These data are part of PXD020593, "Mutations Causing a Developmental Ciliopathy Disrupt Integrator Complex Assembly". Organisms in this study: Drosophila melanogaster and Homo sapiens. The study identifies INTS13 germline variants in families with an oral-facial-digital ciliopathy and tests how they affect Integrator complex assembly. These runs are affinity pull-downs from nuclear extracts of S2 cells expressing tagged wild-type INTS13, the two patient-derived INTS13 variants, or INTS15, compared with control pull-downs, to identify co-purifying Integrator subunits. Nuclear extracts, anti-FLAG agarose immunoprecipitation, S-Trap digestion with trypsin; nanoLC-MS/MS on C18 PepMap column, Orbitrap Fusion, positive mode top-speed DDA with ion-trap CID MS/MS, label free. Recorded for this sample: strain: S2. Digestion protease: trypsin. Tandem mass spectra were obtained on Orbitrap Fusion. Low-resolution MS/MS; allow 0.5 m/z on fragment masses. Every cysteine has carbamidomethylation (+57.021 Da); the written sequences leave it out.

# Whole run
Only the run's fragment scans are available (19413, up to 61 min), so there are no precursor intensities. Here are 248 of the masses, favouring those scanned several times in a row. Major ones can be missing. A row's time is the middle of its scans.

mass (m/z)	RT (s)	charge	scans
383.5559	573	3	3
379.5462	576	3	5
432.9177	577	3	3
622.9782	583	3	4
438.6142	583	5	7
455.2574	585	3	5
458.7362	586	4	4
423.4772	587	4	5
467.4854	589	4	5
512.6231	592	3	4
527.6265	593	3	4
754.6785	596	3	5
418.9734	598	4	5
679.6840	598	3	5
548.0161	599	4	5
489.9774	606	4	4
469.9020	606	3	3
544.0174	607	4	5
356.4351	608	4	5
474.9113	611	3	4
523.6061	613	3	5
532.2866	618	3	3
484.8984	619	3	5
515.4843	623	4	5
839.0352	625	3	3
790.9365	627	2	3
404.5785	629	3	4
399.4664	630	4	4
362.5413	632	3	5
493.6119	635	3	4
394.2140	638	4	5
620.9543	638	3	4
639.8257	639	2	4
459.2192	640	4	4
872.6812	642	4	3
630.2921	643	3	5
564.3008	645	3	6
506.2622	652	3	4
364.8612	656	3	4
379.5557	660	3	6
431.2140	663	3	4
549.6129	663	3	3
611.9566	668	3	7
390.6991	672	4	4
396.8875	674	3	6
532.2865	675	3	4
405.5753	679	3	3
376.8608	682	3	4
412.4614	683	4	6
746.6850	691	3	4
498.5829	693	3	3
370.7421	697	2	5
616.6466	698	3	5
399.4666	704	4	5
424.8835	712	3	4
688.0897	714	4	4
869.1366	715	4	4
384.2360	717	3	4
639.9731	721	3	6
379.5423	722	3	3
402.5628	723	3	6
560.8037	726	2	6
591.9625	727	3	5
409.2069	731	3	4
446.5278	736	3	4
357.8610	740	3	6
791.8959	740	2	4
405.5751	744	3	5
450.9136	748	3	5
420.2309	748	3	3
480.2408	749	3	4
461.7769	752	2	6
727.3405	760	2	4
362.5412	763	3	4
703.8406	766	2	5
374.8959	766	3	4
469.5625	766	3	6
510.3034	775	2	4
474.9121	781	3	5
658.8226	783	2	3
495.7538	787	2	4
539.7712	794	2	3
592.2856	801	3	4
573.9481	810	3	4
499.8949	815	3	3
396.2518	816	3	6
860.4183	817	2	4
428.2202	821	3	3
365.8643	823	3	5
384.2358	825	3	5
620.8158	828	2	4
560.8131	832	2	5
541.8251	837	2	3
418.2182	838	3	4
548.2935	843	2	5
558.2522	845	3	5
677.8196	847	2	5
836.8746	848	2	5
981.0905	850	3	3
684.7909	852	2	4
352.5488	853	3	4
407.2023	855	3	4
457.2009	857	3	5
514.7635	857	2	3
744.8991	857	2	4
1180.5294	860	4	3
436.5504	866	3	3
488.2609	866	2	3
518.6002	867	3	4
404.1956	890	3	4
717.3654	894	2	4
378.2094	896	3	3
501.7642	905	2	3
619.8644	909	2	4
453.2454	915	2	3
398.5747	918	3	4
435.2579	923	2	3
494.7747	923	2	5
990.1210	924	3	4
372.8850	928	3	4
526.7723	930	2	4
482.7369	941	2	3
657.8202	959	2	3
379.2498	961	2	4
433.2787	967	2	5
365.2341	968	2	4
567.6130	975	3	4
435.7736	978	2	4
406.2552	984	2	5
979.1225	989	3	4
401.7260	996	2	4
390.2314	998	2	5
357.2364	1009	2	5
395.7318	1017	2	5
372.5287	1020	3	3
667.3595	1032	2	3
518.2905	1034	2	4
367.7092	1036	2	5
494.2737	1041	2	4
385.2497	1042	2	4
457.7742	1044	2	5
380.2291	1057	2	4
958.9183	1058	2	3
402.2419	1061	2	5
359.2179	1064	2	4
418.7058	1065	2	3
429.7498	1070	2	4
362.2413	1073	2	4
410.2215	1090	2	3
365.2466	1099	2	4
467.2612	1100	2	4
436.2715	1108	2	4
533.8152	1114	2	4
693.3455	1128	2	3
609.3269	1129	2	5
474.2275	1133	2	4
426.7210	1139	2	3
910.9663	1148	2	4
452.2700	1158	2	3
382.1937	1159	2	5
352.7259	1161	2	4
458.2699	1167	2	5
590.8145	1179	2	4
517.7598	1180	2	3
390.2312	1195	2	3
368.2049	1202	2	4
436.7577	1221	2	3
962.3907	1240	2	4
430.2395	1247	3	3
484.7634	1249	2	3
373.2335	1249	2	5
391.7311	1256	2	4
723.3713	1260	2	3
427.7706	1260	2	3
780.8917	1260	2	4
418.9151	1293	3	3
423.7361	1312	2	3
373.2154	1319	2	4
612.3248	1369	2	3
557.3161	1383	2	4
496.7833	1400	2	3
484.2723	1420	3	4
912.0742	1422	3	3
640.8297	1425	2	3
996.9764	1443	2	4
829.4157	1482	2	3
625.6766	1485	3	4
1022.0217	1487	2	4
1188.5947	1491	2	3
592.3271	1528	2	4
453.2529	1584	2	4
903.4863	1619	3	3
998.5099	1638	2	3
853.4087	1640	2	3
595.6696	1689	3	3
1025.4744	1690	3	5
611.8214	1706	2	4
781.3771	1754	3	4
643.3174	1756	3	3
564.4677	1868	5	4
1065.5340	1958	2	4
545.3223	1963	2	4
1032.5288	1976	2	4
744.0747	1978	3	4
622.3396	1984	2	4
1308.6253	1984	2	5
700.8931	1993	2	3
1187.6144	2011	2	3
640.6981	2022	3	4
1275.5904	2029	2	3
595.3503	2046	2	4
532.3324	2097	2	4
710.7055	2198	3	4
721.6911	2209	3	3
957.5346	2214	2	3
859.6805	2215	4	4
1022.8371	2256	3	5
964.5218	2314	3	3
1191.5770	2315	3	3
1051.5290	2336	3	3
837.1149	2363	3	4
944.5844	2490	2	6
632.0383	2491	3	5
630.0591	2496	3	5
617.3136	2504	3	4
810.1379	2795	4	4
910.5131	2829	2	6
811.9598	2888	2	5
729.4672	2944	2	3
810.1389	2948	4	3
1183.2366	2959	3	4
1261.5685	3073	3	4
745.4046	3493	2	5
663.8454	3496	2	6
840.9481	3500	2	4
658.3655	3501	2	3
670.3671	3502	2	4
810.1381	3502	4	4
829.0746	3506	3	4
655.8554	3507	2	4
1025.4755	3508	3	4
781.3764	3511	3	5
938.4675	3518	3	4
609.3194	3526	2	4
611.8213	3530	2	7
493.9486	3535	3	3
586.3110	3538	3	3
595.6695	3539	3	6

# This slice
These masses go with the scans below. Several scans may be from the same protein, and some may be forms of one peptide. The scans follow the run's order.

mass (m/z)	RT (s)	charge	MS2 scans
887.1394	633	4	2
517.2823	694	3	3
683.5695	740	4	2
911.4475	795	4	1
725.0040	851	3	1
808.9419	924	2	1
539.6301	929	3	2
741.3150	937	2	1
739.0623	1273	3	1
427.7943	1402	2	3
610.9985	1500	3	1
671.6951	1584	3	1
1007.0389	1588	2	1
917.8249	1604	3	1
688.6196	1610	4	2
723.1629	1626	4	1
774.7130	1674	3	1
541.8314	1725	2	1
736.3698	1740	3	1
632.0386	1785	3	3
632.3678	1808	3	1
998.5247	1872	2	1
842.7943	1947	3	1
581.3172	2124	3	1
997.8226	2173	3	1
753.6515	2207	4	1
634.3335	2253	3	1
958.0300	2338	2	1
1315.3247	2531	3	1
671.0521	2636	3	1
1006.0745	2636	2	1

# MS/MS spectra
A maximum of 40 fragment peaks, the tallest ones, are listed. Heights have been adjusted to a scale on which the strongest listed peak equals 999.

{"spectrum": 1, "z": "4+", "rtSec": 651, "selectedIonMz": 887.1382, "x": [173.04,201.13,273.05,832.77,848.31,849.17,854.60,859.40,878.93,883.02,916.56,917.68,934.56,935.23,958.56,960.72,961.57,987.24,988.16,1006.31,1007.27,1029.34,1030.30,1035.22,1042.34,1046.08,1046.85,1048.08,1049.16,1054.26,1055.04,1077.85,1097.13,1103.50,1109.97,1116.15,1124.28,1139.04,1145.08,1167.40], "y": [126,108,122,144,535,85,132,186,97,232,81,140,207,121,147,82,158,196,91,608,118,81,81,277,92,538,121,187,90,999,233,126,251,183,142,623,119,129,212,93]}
Peptide call: LSGGAGSGSAGSGHEGAN(+0.98)GNSGGAGSNTTNSGGESPRPMR
Probability correct: 0.70
Alternatives: nothing close
Source protein: Protein enabled (ena, Q8T4F7), if the peptide is right
Labelled peaks: 173.04 [a2], 201.13 [b2], 848.31 [b21-H2O²⁺], 883.02 [p-H2O⁴⁺], 934.56 [y30³⁺], 960.72 [y20²⁺], 987.24 [y32³⁺], 1006.31 [y33³⁺], 1035.22 [y34³⁺], 1046.08 [y22²⁺], 1054.26 [y35³⁺], 1077.85 [y36³⁺], 1097.13 [y37³⁺], 1103.50 [y23²⁺], 1116.15 [y38³⁺], 1139.04 [y24²⁺], 1145.08 [y39³⁺], 1167.40 [y25²⁺]

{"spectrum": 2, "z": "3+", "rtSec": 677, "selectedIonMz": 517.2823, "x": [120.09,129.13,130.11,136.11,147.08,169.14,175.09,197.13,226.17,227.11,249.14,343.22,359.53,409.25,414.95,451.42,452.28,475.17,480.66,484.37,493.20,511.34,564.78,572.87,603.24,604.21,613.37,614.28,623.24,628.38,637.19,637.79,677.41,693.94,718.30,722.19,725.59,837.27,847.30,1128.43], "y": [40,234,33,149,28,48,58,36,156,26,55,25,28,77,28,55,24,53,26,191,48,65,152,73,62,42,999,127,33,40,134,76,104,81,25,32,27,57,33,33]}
Peptide call: VPKPPAIEDKGNER
Probability correct: 0.99
Alternatives: nothing close
Source protein: Heat shock protein 23 (Hsp23, P02516)
Labelled peaks: 169.14 [a2], 175.09 [y1], 197.13 [b2], 343.22 [b7-H2O²⁺], 475.17 [y4], 480.66 [y8²⁺], 484.37 [y13³⁺], 511.34 [p-H2O³⁺], 564.78 [y10²⁺], 603.24 [y5], 613.37 [y11²⁺], 677.41 [y12²⁺], 718.30 [y6], 847.30 [y7], 1128.43 [y10]

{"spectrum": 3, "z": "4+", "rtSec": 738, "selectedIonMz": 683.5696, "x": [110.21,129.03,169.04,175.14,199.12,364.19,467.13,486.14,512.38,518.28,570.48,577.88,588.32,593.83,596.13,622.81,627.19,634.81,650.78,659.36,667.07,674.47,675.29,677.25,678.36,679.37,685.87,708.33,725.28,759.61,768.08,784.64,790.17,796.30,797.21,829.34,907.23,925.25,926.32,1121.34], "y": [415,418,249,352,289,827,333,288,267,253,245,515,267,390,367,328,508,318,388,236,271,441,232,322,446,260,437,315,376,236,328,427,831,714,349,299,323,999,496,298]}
Peptide call: LLHPTDHHQNKECPVEAEEYER
Probability correct: 0.99
Alternatives: nothing close
Source protein: Cytoplasmic FMR1-interacting protein (Cyfip, Q9VF87)
Labelled peaks: 175.14 [y1], 199.12 [a2], 364.19 [b3], 467.13 [y3], 588.32 [b10-H2O²⁺ or y14-H2O³⁺], 596.13 [y4], 659.36 [b6-H2O], 677.25 [b6], 685.87 [y16³⁺], 725.28 [y5], 790.17 [y19³⁺], 796.30 [y6], 797.21 [y6 isotope], 925.25 [y7], 926.32 [y7 isotope], 1121.34 [y9]

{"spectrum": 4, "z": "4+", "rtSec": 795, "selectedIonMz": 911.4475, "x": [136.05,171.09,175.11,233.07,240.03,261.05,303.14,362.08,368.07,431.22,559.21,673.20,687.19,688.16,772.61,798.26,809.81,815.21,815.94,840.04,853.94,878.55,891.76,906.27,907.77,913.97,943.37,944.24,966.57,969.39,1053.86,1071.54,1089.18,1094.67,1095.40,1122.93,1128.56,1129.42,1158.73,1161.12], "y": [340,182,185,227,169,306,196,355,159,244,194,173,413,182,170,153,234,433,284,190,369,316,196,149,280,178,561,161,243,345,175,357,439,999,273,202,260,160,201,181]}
Peptide call: YPTPIQRPNNYPQHPQQQQQQQQQQQQQR
Probability correct: 0.99
Alternatives: nothing close
Source protein: LP18708p (nocte, Q9W2U7)
Labelled peaks: 136.05 [imm(Y)], 175.11 [y1], 233.07 [a2], 261.05 [b2], 303.14 [y2], 362.08 [b3], 431.22 [y3], 559.21 [y4], 687.19 [y5], 688.16 [y5 isotope], 772.61 [b19³⁺], 798.26 [y6-NH3], 815.21 [y6], 853.94 [b14²⁺], 943.37 [y7], 944.24 [y7 isotope], 966.57 [b16²⁺], 969.39 [y15²⁺], 1071.54 [y8], 1094.67 [b18²⁺ or y26³⁺], 1158.73 [b19²⁺]

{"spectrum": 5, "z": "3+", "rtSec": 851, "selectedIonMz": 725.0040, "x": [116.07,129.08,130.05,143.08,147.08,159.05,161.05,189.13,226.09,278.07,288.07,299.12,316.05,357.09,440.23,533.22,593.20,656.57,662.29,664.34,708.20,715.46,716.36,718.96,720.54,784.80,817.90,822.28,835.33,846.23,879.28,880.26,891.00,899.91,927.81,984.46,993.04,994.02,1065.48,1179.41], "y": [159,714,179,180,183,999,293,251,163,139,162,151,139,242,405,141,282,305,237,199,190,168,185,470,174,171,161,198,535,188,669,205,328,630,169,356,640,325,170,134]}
Peptide call: STWETNKFNGEGGGDGGGFKK
Probability correct: 0.99
Alternatives: nothing close
Source protein: Nopp140, isoform E (Nopp140, M9PFZ1)
Labelled peaks: 129.08 [y1-H2O], 147.08 [y1], 159.05 [imm(W)], 161.05 [a2], 189.13 [b2], 357.09 [b3-H2O], 440.23 [y10²⁺], 533.22 [y12²⁺], 593.20 [y6], 662.29 [y19³⁺], 708.20 [y7], 784.80 [y16²⁺], 822.28 [y9], 835.33 [y17²⁺], 879.28 [y10], 880.26 [y10 isotope], 891.00 [y18-H2O²⁺], 899.91 [y18²⁺], 993.04 [y19²⁺], 1065.48 [y12], 1179.41 [y13]

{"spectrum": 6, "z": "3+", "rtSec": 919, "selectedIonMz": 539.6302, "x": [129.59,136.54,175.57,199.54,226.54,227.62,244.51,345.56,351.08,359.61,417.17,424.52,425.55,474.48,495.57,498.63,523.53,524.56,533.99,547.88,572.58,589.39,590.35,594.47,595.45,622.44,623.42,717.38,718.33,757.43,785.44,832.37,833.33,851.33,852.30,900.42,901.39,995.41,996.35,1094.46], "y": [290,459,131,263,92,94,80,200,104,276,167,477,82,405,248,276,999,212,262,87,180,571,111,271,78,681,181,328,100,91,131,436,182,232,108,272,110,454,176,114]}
Peptide call: RGPLVVYDKDEGLR
Probability correct: 0.99
Alternatives: nothing close
Source protein: Large ribosomal subunit protein uL4 (RpL4, P09180)
Labelled peaks: 417.17 [y7²⁺], 424.52 [b4], 425.55 [b4 isotope], 474.48 [y4], 498.63 [y8²⁺], 523.53 [b5], 524.56 [b5 isotope], 533.99 [p-H2O³⁺], 547.88 [y9²⁺], 572.58 [b10²⁺], 589.39 [y5], 590.35 [y5 isotope], 594.47 [a6], 622.44 [b6], 623.42 [b6 isotope], 717.38 [y6], 718.33 [y6 isotope], 785.44 [b7], 832.37 [y7], 833.33 [y7 isotope], 900.42 [b8], 901.39 [b8 isotope], 995.41 [y8], 996.35 [y8 isotope], 1094.46 [y9]

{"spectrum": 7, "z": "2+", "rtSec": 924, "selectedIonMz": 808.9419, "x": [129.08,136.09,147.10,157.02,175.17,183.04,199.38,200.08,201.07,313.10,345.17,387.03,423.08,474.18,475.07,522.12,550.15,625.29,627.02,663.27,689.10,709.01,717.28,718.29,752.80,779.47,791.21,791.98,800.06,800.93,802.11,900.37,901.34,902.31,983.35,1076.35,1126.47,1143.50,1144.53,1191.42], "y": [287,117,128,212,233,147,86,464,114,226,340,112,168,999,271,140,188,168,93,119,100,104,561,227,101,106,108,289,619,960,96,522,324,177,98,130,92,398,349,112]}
The same neutral mass as scan 6, in a different charge state and at about the same time. Recurring here: that scan's b8, y4 and y6.
Peptide call: RGPLVVYDKDEGLR
Probability correct: 0.90
Alternatives: nothing close
Source protein: Large ribosomal subunit protein uL4 (RpL4, P09180)
Labelled peaks: 129.08 [a1], 136.09 [imm(Y)], 157.02 [y1-H2O], 175.17 [y1], 345.17 [y3], 474.18 [y4], 475.07 [y4 isotope], 717.28 [y6], 718.29 [y6 isotope], 800.06 [p-H2O²⁺], 800.93 [p-NH3²⁺], 900.37 [b8], 901.34 [b8 isotope], 1076.35 [y9-H2O], 1126.47 [b10-NH3], 1143.50 [b10], 1144.53 [b10 isotope]

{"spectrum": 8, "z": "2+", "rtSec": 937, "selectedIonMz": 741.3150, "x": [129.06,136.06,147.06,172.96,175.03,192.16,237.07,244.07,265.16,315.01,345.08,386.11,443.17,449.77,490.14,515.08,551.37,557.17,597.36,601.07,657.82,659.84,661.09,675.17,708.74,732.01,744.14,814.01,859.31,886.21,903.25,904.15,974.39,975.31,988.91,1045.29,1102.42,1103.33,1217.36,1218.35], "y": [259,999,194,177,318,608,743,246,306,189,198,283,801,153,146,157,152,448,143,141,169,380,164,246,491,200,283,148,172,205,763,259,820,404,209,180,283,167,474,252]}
Peptide call: no peptide assigned

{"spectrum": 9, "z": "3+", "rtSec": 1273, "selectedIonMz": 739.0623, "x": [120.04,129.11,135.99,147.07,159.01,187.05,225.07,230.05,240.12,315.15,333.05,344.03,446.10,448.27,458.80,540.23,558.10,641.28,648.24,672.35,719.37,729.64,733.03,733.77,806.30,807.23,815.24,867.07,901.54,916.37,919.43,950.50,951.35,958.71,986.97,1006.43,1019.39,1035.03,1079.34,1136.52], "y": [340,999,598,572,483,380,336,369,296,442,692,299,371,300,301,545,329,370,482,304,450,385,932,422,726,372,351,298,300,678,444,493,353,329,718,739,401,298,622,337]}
Peptide call: (+42.01)-SLGNARPLVSVYTEKNEPAK
Probability correct: 0.99
Alternatives: nothing close
Source protein: Large ribosomal subunit protein uL4 (RpL4, P09180)
Labelled peaks: 135.99 [imm(Y)], 147.07 [y1], 225.07 [b2-H2O], 315.15 [y3], 344.03 [y6²⁺], 458.80 [y8²⁺], 540.23 [y9²⁺ or y5-H2O], 558.10 [y5], 641.28 [b6], 733.03 [p-H2O³⁺], 815.24 [y7], 901.54 [y16²⁺], 916.37 [y8], 950.50 [b9], 951.35 [b9 isotope], 958.71 [y17²⁺], 986.97 [y18²⁺], 1079.34 [y9], 1136.52 [b11]

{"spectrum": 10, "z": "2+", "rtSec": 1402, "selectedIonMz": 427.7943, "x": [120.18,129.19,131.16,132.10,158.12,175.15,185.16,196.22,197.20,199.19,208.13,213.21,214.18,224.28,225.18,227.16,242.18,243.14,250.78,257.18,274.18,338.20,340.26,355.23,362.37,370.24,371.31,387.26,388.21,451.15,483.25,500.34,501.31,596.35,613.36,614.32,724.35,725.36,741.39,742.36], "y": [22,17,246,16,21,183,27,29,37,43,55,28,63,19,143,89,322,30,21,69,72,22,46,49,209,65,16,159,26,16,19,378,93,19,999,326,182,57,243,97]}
Peptide call: IQIILVR
Probability correct: 0.95
Alternatives: nothing close
Source protein: Small ribosomal subunit protein eS7 (RpS7, Q9VA91)
Labelled peaks: 158.12 [y1-NH3], 175.15 [y1], 214.18 [a2], 225.18 [b2-NH3], 242.18 [b2], 250.78 [y4²⁺], 257.18 [y2-NH3], 274.18 [y2], 338.20 [b3-NH3], 355.23 [b3], 370.24 [y3-NH3], 371.31 [y3-NH3 isotope], 387.26 [y3], 388.21 [y3 isotope], 500.34 [y4], 501.31 [y4 isotope], 613.36 [y5], 614.32 [y5 isotope], 741.39 [y6], 742.36 [y6 isotope]

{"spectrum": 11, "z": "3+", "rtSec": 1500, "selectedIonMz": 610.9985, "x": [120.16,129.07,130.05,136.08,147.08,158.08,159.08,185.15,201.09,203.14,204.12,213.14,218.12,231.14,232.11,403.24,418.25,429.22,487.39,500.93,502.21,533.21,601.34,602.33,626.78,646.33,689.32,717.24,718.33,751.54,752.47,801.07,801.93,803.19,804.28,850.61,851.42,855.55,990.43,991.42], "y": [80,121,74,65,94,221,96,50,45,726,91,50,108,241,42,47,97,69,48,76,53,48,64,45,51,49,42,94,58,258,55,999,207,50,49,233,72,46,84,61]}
Peptide call: MVVFRPTPGEALDSLAK
Probability correct: 0.99
Alternatives: nothing close
Source protein: Mediator of RNA polymerase II transcription subunit 25 (MED25, Q9VDR1)
Labelled peaks: 120.16 [imm(F)], 129.07 [y1-H2O], 147.08 [y1], 201.09 [y2-NH3], 203.14 [a2], 213.14 [b2-H2O], 218.12 [y2], 231.14 [b2], 418.25 [y4], 500.93 [y10²⁺], 533.21 [y5], 646.33 [y6], 717.24 [y7], 751.54 [y14²⁺], 801.07 [y15²⁺], 850.61 [y16²⁺]

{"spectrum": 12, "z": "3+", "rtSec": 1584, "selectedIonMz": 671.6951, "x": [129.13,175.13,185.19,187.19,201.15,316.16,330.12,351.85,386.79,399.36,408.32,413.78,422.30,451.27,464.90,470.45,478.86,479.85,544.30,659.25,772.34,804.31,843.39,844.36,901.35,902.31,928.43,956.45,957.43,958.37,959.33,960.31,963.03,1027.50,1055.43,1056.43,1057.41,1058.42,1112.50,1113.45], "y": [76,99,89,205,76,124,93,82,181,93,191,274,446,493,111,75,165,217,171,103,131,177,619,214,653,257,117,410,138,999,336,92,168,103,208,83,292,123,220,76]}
Peptide call: QRNPYLALVGPMEQQLR
Probability correct: 0.99
Alternatives: nothing close
Source protein: Heat shock protein 23 (Hsp23, P02516)
Labelled peaks: 175.13 [y1], 330.12 [b5²⁺], 386.79 [b6²⁺], 422.30 [b7²⁺], 451.27 [y7²⁺], 478.86 [b8²⁺], 479.85 [y8²⁺], 544.30 [y4], 659.25 [b5], 772.34 [b6], 804.31 [y6], 843.39 [b7], 844.36 [b7 isotope], 901.35 [y7], 902.31 [y7 isotope], 956.45 [b8], 957.43 [b8 isotope], 958.37 [y8], 959.33 [y8 isotope], 1055.43 [b9], 1056.43 [b9 isotope], 1057.41 [y9], 1058.42 [y9 isotope], 1112.50 [b10], 1113.45 [b10 isotope]

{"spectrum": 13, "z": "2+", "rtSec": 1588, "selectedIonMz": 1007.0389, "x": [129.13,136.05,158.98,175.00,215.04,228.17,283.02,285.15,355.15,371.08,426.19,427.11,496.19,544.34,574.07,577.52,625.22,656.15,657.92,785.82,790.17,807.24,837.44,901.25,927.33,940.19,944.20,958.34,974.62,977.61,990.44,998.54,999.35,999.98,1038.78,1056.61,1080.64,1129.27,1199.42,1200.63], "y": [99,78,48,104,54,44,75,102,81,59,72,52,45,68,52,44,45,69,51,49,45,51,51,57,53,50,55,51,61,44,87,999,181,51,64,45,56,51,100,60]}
Same neutral mass as scan 12, in a different charge state and at about the same time. The peaks in common include that scan's y1, y4, y7 and y8.
Peptide call: QRNPYLALVGPMEQQLR
Probability correct: 0.90
Alternatives: nothing close
Source protein: Heat shock protein 23 (Hsp23, P02516)
Labelled peaks: 136.05 [imm(Y)], 175.00 [y1], 285.15 [b2], 371.08 [a3], 496.19 [b4], 544.34 [y4], 656.15 [y5-NH3], 901.25 [y7], 958.34 [y8]

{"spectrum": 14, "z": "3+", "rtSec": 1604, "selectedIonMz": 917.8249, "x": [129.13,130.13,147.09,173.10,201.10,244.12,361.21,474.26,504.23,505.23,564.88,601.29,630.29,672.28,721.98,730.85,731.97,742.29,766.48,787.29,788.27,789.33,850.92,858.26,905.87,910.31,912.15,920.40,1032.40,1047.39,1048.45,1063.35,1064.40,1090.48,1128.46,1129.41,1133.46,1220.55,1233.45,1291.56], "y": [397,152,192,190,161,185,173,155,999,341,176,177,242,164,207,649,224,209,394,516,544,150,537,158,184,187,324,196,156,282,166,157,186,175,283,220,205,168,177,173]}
Peptide call: RYALPPGYEADKVASTLSSDGVLTIK
Probability correct: 0.99
Alternatives: nothing close
Source protein: Heat shock protein 23 (Hsp23, P02516)
Labelled peaks: 129.13 [a1], 147.09 [y1], 361.21 [y3], 474.26 [y4], 504.23 [b4], 505.23 [b4 isotope], 601.29 [b5], 630.29 [y6], 721.98 [b13-H2O²⁺], 730.85 [b13²⁺], 766.48 [b14²⁺], 912.15 [p-H2O³⁺], 1032.40 [y10], 1047.39 [b9], 1048.45 [b9 isotope], 1090.48 [b21²⁺ or a10], 1133.46 [y11], 1220.55 [y12], 1233.45 [b11], 1291.56 [y13]

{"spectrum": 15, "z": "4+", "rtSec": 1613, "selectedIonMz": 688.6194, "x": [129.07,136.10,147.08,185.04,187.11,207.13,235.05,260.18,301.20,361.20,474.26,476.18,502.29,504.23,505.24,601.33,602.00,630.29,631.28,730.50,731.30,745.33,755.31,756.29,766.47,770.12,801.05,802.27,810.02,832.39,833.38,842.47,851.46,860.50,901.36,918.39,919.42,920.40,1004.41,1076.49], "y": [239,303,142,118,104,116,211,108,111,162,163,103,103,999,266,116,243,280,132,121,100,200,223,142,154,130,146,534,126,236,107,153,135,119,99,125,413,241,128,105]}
The same neutral mass as scan 14, at another charge and at about the same time. The peaks in common include scan 14's b4, b5, b14²⁺, y1, y3, y4 and y6.
Peptide call: RYALPPGYEADKVASTLSSDGVLTIK
Probability correct: 0.99
Alternatives: nothing close
Source protein: Heat shock protein 23 (Hsp23, P02516)
Labelled peaks: 129.07 [a1 or y1-H2O], 136.10 [imm(Y)], 147.08 [y1], 260.18 [y2], 301.20 [b5²⁺], 361.20 [y3], 474.26 [y4], 476.18 [a4], 504.23 [b4], 505.24 [b4 isotope], 601.33 [b5], 630.29 [y6], 631.28 [y6 isotope], 745.33 [y7], 755.31 [b7], 756.29 [b7 isotope], 766.47 [b14²⁺], 801.05 [b15-H2O²⁺], 810.02 [b15²⁺], 832.39 [y8], 833.38 [y8 isotope], 851.46 [b16-H2O²⁺], 860.50 [b16²⁺], 901.36 [b8-NH3 or y9-H2O], 918.39 [b8], 919.42 [y9], 920.40 [y9 isotope], 1004.41 [b19²⁺], 1076.49 [y21²⁺]

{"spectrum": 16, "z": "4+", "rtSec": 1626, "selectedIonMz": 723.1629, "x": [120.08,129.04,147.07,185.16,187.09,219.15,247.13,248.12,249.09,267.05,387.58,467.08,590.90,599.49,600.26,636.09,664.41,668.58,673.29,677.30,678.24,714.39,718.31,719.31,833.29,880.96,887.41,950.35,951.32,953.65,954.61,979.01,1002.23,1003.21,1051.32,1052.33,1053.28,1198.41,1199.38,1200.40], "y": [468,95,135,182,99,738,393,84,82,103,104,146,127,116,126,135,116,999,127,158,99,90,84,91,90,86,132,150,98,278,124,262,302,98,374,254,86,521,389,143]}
Peptide call: ETHVPIPLPPQQTQQRPLSLLQAGIK
Probability correct: 0.60
Alternatives: nothing close
Source protein: Transcription initiation factor TFIID subunit 8 (Taf8, Q9VWY6), if the peptide is right
Labelled peaks: 129.04 [y1-H2O], 147.07 [y1], 387.58 [b7²⁺], 467.08 [b4], 636.09 [y17³⁺], 668.58 [y18³⁺], 677.30 [b6], 887.41 [b8], 953.65 [y17²⁺], 1002.23 [y18²⁺]

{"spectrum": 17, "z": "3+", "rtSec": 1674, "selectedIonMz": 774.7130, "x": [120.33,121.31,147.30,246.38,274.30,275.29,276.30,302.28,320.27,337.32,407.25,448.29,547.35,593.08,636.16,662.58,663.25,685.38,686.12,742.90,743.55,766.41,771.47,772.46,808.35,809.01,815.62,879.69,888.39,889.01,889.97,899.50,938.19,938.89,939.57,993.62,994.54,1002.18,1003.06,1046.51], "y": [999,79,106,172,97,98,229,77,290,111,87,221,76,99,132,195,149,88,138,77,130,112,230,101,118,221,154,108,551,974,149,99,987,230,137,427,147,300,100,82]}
Peptide call: DGFQVCMDVSHFKPSELVVK
Probability correct: 0.99
Alternatives: nothing close
Source protein: Heat shock protein 23 (Hsp23, P02516)
Labelled peaks: 120.33 [imm(F)], 147.30 [y1], 246.38 [y2], 302.28 [b3-H2O], 320.27 [b3], 448.29 [b4], 547.35 [b5], 636.16 [y11²⁺], 685.38 [y12²⁺], 742.90 [y13²⁺], 771.47 [y7], 772.46 [y7 isotope], 808.35 [y14²⁺], 879.69 [y15-H2O²⁺], 888.39 [y15²⁺], 899.50 [y8], 938.19 [y16²⁺], 1002.18 [y17²⁺], 1046.51 [y9]

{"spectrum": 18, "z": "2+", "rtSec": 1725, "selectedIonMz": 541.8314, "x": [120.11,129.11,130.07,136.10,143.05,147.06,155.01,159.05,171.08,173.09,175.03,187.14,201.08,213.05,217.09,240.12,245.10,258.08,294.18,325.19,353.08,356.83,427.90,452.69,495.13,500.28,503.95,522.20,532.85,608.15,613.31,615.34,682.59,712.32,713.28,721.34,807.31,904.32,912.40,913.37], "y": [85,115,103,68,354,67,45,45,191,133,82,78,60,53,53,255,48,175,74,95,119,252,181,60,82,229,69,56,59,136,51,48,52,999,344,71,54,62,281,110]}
Peptide call: GISIPDVILR
Probability correct: 0.99
Alternatives: nothing close
Source protein: Exocyst complex component 7 (Exo70, Q9VSJ8)
Labelled peaks: 143.05 [a2], 171.08 [b2], 175.03 [y1], 240.12 [b3-H2O], 258.08 [b3], 353.08 [b4-H2O], 356.83 [y6²⁺], 500.28 [y4], 532.85 [p-H2O²⁺], 615.34 [y5], 712.32 [y6], 713.28 [y6 isotope], 912.40 [y8], 913.37 [y8 isotope]

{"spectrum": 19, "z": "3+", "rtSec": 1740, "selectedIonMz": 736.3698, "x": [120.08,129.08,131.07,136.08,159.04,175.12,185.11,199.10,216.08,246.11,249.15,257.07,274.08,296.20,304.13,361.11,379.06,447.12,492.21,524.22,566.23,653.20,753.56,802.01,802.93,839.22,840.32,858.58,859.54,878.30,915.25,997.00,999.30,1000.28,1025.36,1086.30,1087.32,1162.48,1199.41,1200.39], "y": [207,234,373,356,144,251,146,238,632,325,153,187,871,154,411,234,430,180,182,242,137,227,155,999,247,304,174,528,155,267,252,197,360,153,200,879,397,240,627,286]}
Peptide call: TNYILPTLEHFTTGSIDER
Probability correct: 0.99
Alternatives: nothing close
Source protein: Mediator of RNA polymerase II transcription subunit 25 (MED25, Q9VDR1)
Labelled peaks: 120.08 [imm(F)], 136.08 [imm(Y)], 175.12 [y1], 199.10 [b2-NH3], 216.08 [b2], 304.13 [y2], 361.11 [b3-H2O], 379.06 [b3], 492.21 [b4], 753.56 [y13²⁺], 802.01 [y14²⁺], 858.58 [y15²⁺], 878.30 [y8], 915.25 [y16²⁺], 997.00 [y17²⁺], 1025.36 [y9], 1162.48 [y10]

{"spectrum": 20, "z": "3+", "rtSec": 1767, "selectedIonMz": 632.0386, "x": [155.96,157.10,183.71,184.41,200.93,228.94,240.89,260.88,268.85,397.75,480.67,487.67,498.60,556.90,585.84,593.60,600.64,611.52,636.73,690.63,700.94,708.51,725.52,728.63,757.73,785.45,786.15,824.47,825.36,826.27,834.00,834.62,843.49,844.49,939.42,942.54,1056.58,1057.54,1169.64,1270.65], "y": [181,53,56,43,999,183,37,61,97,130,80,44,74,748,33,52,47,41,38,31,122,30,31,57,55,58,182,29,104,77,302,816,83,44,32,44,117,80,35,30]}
Peptide call: NIPGIETINVDKLNLLK
Probability correct: 0.99
Alternatives: nothing close
Source protein: Large ribosomal subunit protein uL4 (RpL4, P09180)
Labelled peaks: 600.64 [y5], 708.51 [b7-NH3], 725.52 [b7], 728.63 [y6], 785.45 [y14²⁺], 834.00 [y15²⁺], 843.49 [y7], 844.49 [y7 isotope], 942.54 [y8], 1056.58 [y9], 1057.54 [y9 isotope], 1169.64 [y10], 1270.65 [y11]

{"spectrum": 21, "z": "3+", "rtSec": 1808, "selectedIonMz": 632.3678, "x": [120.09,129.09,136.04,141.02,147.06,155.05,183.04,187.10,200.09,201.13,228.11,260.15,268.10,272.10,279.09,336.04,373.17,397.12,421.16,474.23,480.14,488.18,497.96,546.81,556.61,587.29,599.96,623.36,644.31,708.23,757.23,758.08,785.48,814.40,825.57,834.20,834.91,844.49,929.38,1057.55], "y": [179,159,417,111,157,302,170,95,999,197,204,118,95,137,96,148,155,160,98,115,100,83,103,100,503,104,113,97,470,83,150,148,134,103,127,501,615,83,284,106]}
Peptide call: NIPGIETINVDKLN(+0.98)LLK
Probability correct: 0.90
Alternatives: NIPGIETIN(+0.98)VDKLNLLK 0.10
The site of the modification is ambiguous.
Source protein: Large ribosomal subunit protein uL4 (RpL4, P09180)
Labelled peaks under the best match: 129.09 [y1-H2O], 147.06 [y1], 187.10 [y3²⁺], 200.09 [a2], 228.11 [b2], 260.15 [y2], 373.17 [y3], 488.18 [y4], 556.61 [y15³⁺], 708.23 [b7-NH3], 757.23 [y13²⁺], 825.57 [y15-H2O²⁺], 834.91 [y15²⁺], 844.49 [y7], 1057.55 [y9]

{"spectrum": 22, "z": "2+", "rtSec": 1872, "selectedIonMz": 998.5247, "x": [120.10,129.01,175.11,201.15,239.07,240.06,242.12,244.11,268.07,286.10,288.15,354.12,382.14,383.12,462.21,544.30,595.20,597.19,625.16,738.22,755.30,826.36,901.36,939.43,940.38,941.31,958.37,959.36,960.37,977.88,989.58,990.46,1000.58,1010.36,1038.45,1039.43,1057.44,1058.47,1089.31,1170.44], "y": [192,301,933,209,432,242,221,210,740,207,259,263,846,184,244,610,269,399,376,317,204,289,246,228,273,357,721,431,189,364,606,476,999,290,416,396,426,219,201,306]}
Against scan 13, this peptide measures about 17.03 Da lighter. Shared peaks include scan 13's y1, y4, y7 and y8. Shifted by that mass: that scan's b2 to 268.07.
Peptide call: (-17.03)-QRNPYLALVGPMEQQLR
Probability correct: 0.99
Alternatives: nothing close
Source protein: Heat shock protein 23 (Hsp23, P02516)
Labelled peaks: 175.11 [y1], 268.07 [b2], 288.15 [y2], 354.12 [a3], 382.14 [b3], 383.12 [b3 isotope], 462.21 [b4-NH3], 544.30 [y4], 625.16 [b5-NH3], 738.22 [b6-NH3], 755.30 [b6], 826.36 [b7], 901.36 [y7], 939.43 [b8], 940.38 [y8-H2O], 958.37 [y8], 959.36 [y8 isotope], 989.58 [p-H2O²⁺], 1038.45 [b9], 1057.44 [y9], 1058.47 [y9 isotope], 1170.44 [y10]

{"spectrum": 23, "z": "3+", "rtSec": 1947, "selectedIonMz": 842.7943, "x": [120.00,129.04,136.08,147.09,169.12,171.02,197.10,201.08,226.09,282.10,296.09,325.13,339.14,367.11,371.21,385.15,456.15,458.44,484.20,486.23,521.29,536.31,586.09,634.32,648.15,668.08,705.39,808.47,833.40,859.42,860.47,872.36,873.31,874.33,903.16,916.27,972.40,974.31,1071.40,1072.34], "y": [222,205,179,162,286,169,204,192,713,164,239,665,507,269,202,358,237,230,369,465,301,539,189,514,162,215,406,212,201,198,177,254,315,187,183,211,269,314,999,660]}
Peptide call: ELAAVPVQPVLPQIPTEEEPEIK
Probability correct: 0.90
Alternatives: nothing close
Source protein: LD24928p (CG5003, Q8MSW5)
Labelled peaks: 129.04 [y1-H2O], 147.09 [y1], 296.09 [b3-H2O], 367.11 [b4-H2O], 371.21 [y3-H2O], 385.15 [b4], 484.20 [b5], 486.23 [y4], 536.31 [y9²⁺], 705.39 [y12²⁺], 808.47 [b8], 873.31 [y7], 874.33 [y7 isotope], 974.31 [y8], 1071.40 [y9], 1072.34 [y9 isotope]

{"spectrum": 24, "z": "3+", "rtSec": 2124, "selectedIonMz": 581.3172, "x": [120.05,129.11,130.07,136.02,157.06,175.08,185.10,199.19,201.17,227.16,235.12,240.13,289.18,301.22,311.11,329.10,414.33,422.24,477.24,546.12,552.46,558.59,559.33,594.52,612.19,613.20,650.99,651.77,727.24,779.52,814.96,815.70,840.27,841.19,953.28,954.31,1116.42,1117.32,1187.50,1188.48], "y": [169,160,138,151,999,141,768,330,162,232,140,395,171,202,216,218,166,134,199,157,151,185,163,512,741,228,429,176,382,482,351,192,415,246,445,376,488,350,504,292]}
Peptide call: LAGSLIAYLIDHWNR
Probability correct: 0.99
Alternatives: nothing close
Source protein: RE17665p (Dmel\CG8191, Q9VXR2)
Labelled peaks: 136.02 [imm(Y)], 157.06 [a2 or y1-H2O], 175.08 [y1], 185.10 [b2], 289.18 [y2], 311.11 [b4-H2O], 329.10 [b4], 477.24 [y7²⁺], 558.59 [y8²⁺], 594.52 [y9²⁺], 612.19 [y4], 613.20 [y4 isotope], 650.99 [y10²⁺], 727.24 [y5], 779.52 [y13²⁺], 814.96 [y14²⁺], 840.27 [y6], 841.19 [y6 isotope], 953.28 [y7], 1116.42 [y8], 1117.32 [y8 isotope], 1187.50 [y9], 1188.48 [y9 isotope]

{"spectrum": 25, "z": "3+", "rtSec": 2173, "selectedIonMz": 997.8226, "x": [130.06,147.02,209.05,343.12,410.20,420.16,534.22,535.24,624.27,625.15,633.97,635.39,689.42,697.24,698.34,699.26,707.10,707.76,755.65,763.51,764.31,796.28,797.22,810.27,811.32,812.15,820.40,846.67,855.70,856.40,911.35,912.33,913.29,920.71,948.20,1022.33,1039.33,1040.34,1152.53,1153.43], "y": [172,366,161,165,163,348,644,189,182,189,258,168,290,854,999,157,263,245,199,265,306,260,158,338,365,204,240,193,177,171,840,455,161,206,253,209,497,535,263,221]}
Peptide call: AHTICNVDQGSTELIAELQTLYNCIK
Probability correct: 0.99
Alternatives: nothing close
Source protein: Negative elongation factor D (TH1, Q24134)
Labelled peaks: 130.06 [y1-NH3], 147.02 [y1], 209.05 [b2], 420.16 [y3], 534.22 [y4], 535.24 [y4 isotope], 697.24 [y5 or b6], 698.34 [b13-H2O²⁺], 707.10 [b13²⁺], 764.31 [b14²⁺], 796.28 [b7], 797.22 [b7 isotope], 810.27 [y6], 811.32 [b15-H2O²⁺], 820.40 [b15²⁺], 855.70 [b16²⁺], 911.35 [y7 or b8], 920.71 [b17²⁺], 1022.33 [b9-NH3 or y8-NH3], 1039.33 [b9], 1152.53 [y9], 1153.43 [y9 isotope]

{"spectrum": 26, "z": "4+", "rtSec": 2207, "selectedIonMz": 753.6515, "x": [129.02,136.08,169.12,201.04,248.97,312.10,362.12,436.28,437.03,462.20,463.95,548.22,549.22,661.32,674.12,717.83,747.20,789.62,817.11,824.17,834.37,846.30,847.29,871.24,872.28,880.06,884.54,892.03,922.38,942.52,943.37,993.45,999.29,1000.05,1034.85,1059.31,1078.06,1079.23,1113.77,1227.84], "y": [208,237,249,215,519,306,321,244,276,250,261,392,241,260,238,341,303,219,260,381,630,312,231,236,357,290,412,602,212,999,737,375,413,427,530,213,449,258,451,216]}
Peptide call: M(+15.99)TLPVDIASALTDGVILCHLANYVRPR
Probability correct: 0.90
Alternatives: nothing close
Source protein: Leucine-rich repeat and calponin homology domain-containing protein (Lrch, Q960C5)
Labelled peaks: 136.08 [imm(Y)], 248.97 [b2], 362.12 [b3], 834.37 [y14²⁺], 884.54 [y24³⁺], 892.03 [y15²⁺], 942.52 [y16²⁺], 999.29 [y17²⁺], 1034.85 [y18²⁺], 1078.06 [y19²⁺], 1113.77 [y20²⁺], 1227.84 [y22²⁺]

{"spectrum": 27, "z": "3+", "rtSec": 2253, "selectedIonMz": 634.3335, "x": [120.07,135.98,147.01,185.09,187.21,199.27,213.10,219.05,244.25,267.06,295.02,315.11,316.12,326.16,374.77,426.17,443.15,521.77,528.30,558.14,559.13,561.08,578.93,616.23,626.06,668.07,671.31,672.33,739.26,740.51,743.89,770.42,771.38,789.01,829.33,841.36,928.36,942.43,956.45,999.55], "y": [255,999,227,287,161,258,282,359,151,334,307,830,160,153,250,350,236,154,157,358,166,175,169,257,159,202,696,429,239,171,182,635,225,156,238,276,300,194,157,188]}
Peptide call: YMFLLAYASAVIDQPAK
Probability correct: 0.99
Alternatives: nothing close
Source protein: Negative elongation factor D (TH1, Q24134)
Labelled peaks: 120.07 [imm(F)], 135.98 [imm(Y)], 147.01 [y1], 267.06 [a2], 295.02 [b2], 315.11 [y3], 426.17 [y4-NH3], 443.15 [y4], 521.77 [b9-H2O²⁺], 558.14 [y5], 559.13 [y5 isotope], 616.23 [b11²⁺], 671.31 [y6], 739.26 [b6], 770.42 [y7], 771.38 [y7 isotope], 841.36 [y8], 928.36 [y9], 999.55 [y10]

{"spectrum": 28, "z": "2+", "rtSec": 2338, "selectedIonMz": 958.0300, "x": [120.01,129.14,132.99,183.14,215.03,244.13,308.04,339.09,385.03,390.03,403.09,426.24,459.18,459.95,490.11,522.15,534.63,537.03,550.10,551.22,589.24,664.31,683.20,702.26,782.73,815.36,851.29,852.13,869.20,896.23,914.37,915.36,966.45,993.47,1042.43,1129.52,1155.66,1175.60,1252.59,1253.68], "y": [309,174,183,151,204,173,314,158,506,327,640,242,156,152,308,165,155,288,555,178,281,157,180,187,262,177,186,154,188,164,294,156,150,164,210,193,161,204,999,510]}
Peptide call: EICFLPLQVLLVSNNR
Probability correct: 0.95
Alternatives: nothing close
Source protein: Leucine-rich repeat and calponin homology domain-containing protein (Lrch, Q960C5)
Labelled peaks: 120.01 [imm(F)], 215.03 [a2], 385.03 [b3-H2O or y3-H2O], 403.09 [y3 or b3], 490.11 [y4], 522.15 [a4], 550.10 [b4], 551.22 [b4 isotope], 589.24 [y5], 683.20 [y12²⁺], 702.26 [y6], 815.36 [y7], 914.37 [y8], 915.36 [y8 isotope], 1042.43 [y9], 1155.66 [y10], 1252.59 [y11], 1253.68 [y11 isotope]

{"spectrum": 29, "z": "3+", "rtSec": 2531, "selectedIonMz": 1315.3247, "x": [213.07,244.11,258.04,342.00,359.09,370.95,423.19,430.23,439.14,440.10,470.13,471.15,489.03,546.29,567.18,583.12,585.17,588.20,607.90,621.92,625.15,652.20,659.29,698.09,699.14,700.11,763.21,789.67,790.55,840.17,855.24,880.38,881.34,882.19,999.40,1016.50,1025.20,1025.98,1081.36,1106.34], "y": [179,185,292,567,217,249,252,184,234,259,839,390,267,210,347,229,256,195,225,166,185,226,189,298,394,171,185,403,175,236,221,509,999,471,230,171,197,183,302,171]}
Peptide call: ITLADALSNVEVLDELSLPDEQPCIEAQPCSIIYK
Probability correct: 0.60
Alternatives: nothing close
Source protein: Cytoplasmic FMR1-interacting protein (Cyfip, Q9VF87), if the peptide is right
Labelled peaks: 423.19 [y3], 567.18 [b6-H2O], 585.17 [b6], 880.38 [y7], 881.34 [b9-H2O], 882.19 [b9-H2O isotope], 1081.36 [y18²⁺]

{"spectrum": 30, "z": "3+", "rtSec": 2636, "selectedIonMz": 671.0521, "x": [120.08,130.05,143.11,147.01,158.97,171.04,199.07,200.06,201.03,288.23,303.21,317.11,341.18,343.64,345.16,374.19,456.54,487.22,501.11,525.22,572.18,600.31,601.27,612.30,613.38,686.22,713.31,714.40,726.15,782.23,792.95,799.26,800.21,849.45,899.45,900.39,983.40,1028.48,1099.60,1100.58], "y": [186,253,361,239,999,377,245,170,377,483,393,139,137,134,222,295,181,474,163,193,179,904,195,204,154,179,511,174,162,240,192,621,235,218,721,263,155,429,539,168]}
Peptide call: AVAQMANLLAEWLILAGVK
Probability correct: 0.99
Alternatives: nothing close
Source protein: Negative elongation factor D (TH1, Q24134)
Labelled peaks: 130.05 [y1-NH3], 143.11 [a2], 147.01 [y1], 158.97 [imm(W)], 171.04 [b2], 303.21 [y3], 343.64 [b7²⁺], 374.19 [y4], 456.54 [b9²⁺], 487.22 [y5], 501.11 [b5], 572.18 [b6], 600.31 [y6], 601.27 [y6 isotope], 686.22 [b7], 713.31 [y7], 714.40 [y7 isotope], 782.23 [b8-NH3], 799.26 [b8], 800.21 [b8 isotope], 899.45 [y8], 900.39 [y8 isotope], 983.40 [b10], 1028.48 [y9], 1099.60 [y10], 1100.58 [y10 isotope]

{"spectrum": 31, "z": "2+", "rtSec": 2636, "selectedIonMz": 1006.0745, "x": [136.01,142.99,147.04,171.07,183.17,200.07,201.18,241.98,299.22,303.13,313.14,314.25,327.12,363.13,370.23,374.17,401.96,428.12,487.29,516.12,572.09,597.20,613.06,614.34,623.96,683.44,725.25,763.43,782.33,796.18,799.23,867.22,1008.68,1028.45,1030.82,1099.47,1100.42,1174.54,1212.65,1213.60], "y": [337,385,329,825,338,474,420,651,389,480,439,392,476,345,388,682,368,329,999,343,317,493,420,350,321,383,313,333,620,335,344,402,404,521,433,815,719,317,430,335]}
The same neutral mass as scan 30, at another charge and at about the same time. Shared peaks include scan 30's b6, b8, y1, y3, y4, y5, y9 and y10.
Peptide call: AVAQMANLLAEWLILAGVK
Probability correct: 0.99
Alternatives: nothing close
Source protein: Negative elongation factor D (TH1, Q24134)
Labelled peaks: 142.99 [a2], 147.04 [y1], 171.07 [b2], 241.98 [b3], 303.13 [y3], 370.23 [b4], 374.17 [y4], 487.29 [y5], 572.09 [b6], 782.33 [b8-NH3], 799.23 [b8], 1028.45 [y9], 1099.47 [y10], 1100.42 [y10 isotope], 1212.65 [y11], 1213.60 [y11 isotope]

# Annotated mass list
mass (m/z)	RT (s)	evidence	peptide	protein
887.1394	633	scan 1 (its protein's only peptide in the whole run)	LSGGAGSGSAGSGHEGAN(+0.98)GNSGGAGSNTTNSGGESPRPMR (uncertain)	ena, if the peptide is right (rests on one peptide)
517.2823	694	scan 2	VPKPPAIEDKGNER	Hsp23
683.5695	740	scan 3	LLHPTDHHQNKECPVEAEEYER	Cyfip
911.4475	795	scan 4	YPTPIQRPNNYPQHPQQQQQQQQQQQQQR	nocte
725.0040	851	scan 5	STWETNKFNGEGGGDGGGFKK	Nopp140
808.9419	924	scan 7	RGPLVVYDKDEGLR	RpL4
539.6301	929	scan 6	RGPLVVYDKDEGLR	RpL4
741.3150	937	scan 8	not assigned	-
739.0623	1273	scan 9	(+42.01)-SLGNARPLVSVYTEKNEPAK	RpL4
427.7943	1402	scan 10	IQIILVR	RpS7
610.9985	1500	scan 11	MVVFRPTPGEALDSLAK	MED25
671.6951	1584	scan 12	QRNPYLALVGPMEQQLR	Hsp23
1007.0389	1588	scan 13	QRNPYLALVGPMEQQLR	Hsp23
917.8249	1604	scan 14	RYALPPGYEADKVASTLSSDGVLTIK	Hsp23
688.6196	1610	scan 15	RYALPPGYEADKVASTLSSDGVLTIK	Hsp23
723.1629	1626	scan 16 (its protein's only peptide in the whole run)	ETHVPIPLPPQQTQQRPLSLLQAGIK (uncertain)	Taf8, if the peptide is right (rests on one peptide)
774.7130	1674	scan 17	DGFQVCMDVSHFKPSELVVK	Hsp23
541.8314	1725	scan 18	GISIPDVILR	Exo70
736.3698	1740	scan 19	TNYILPTLEHFTTGSIDER	MED25
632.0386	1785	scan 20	NIPGIETINVDKLNLLK	RpL4
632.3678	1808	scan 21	NIPGIETINVDKLN(+0.98)LLK (site uncertain)	RpL4
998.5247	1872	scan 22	(-17.03)-QRNPYLALVGPMEQQLR	Hsp23
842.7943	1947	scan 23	ELAAVPVQPVLPQIPTEEEPEIK	LD24928p (Q8MSW5)
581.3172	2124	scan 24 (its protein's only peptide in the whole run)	LAGSLIAYLIDHWNR	RE17665p (Q9VXR2) (rests on one peptide)
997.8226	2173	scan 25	AHTICNVDQGSTELIAELQTLYNCIK	TH1
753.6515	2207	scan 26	M(+15.99)TLPVDIASALTDGVILCHLANYVRPR	Lrch
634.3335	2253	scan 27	YMFLLAYASAVIDQPAK	TH1
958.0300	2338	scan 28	EICFLPLQVLLVSNNR	Lrch
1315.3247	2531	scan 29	ITLADALSNVEVLDELSLPDEQPCIEAQPCSIIYK (uncertain)	Cyfip, if the peptide is right
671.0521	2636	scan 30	AVAQMANLLAEWLILAGVK	TH1
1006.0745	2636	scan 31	AVAQMANLLAEWLILAGVK	TH1

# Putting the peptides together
- Scans 2, 12, 13, 14, 15, 17 and 22: 4 peptides of Heat shock protein 23 (Hsp23, P02516). These scans cover residues 31-47, 69-88 and 117-156 of its 186 residues.
- Scans 6, 7, 9, 20 and 21: 3 peptides of Large ribosomal subunit protein uL4 (RpL4, P09180). These scans cover residues 2-21, 208-221 and 226-242 of its 401 residues.
- Scans 11 and 19: 2 peptides of Mediator of RNA polymerase II transcription subunit 25 (MED25, Q9VDR1). These scans cover residues 30-48 and 594-610 of its 863 residues.
- Scans 25, 27, 30 and 31: 3 peptides of Negative elongation factor D (TH1, Q24134). These scans cover residues 77-95, 343-359 and 383-408 of its 578 residues.
- Scans 26 and 28: 2 peptides of Leucine-rich repeat and calponin homology domain-containing protein (Lrch, Q960C5). These scans cover residues 163-178 and 682-708 of its 809 residues.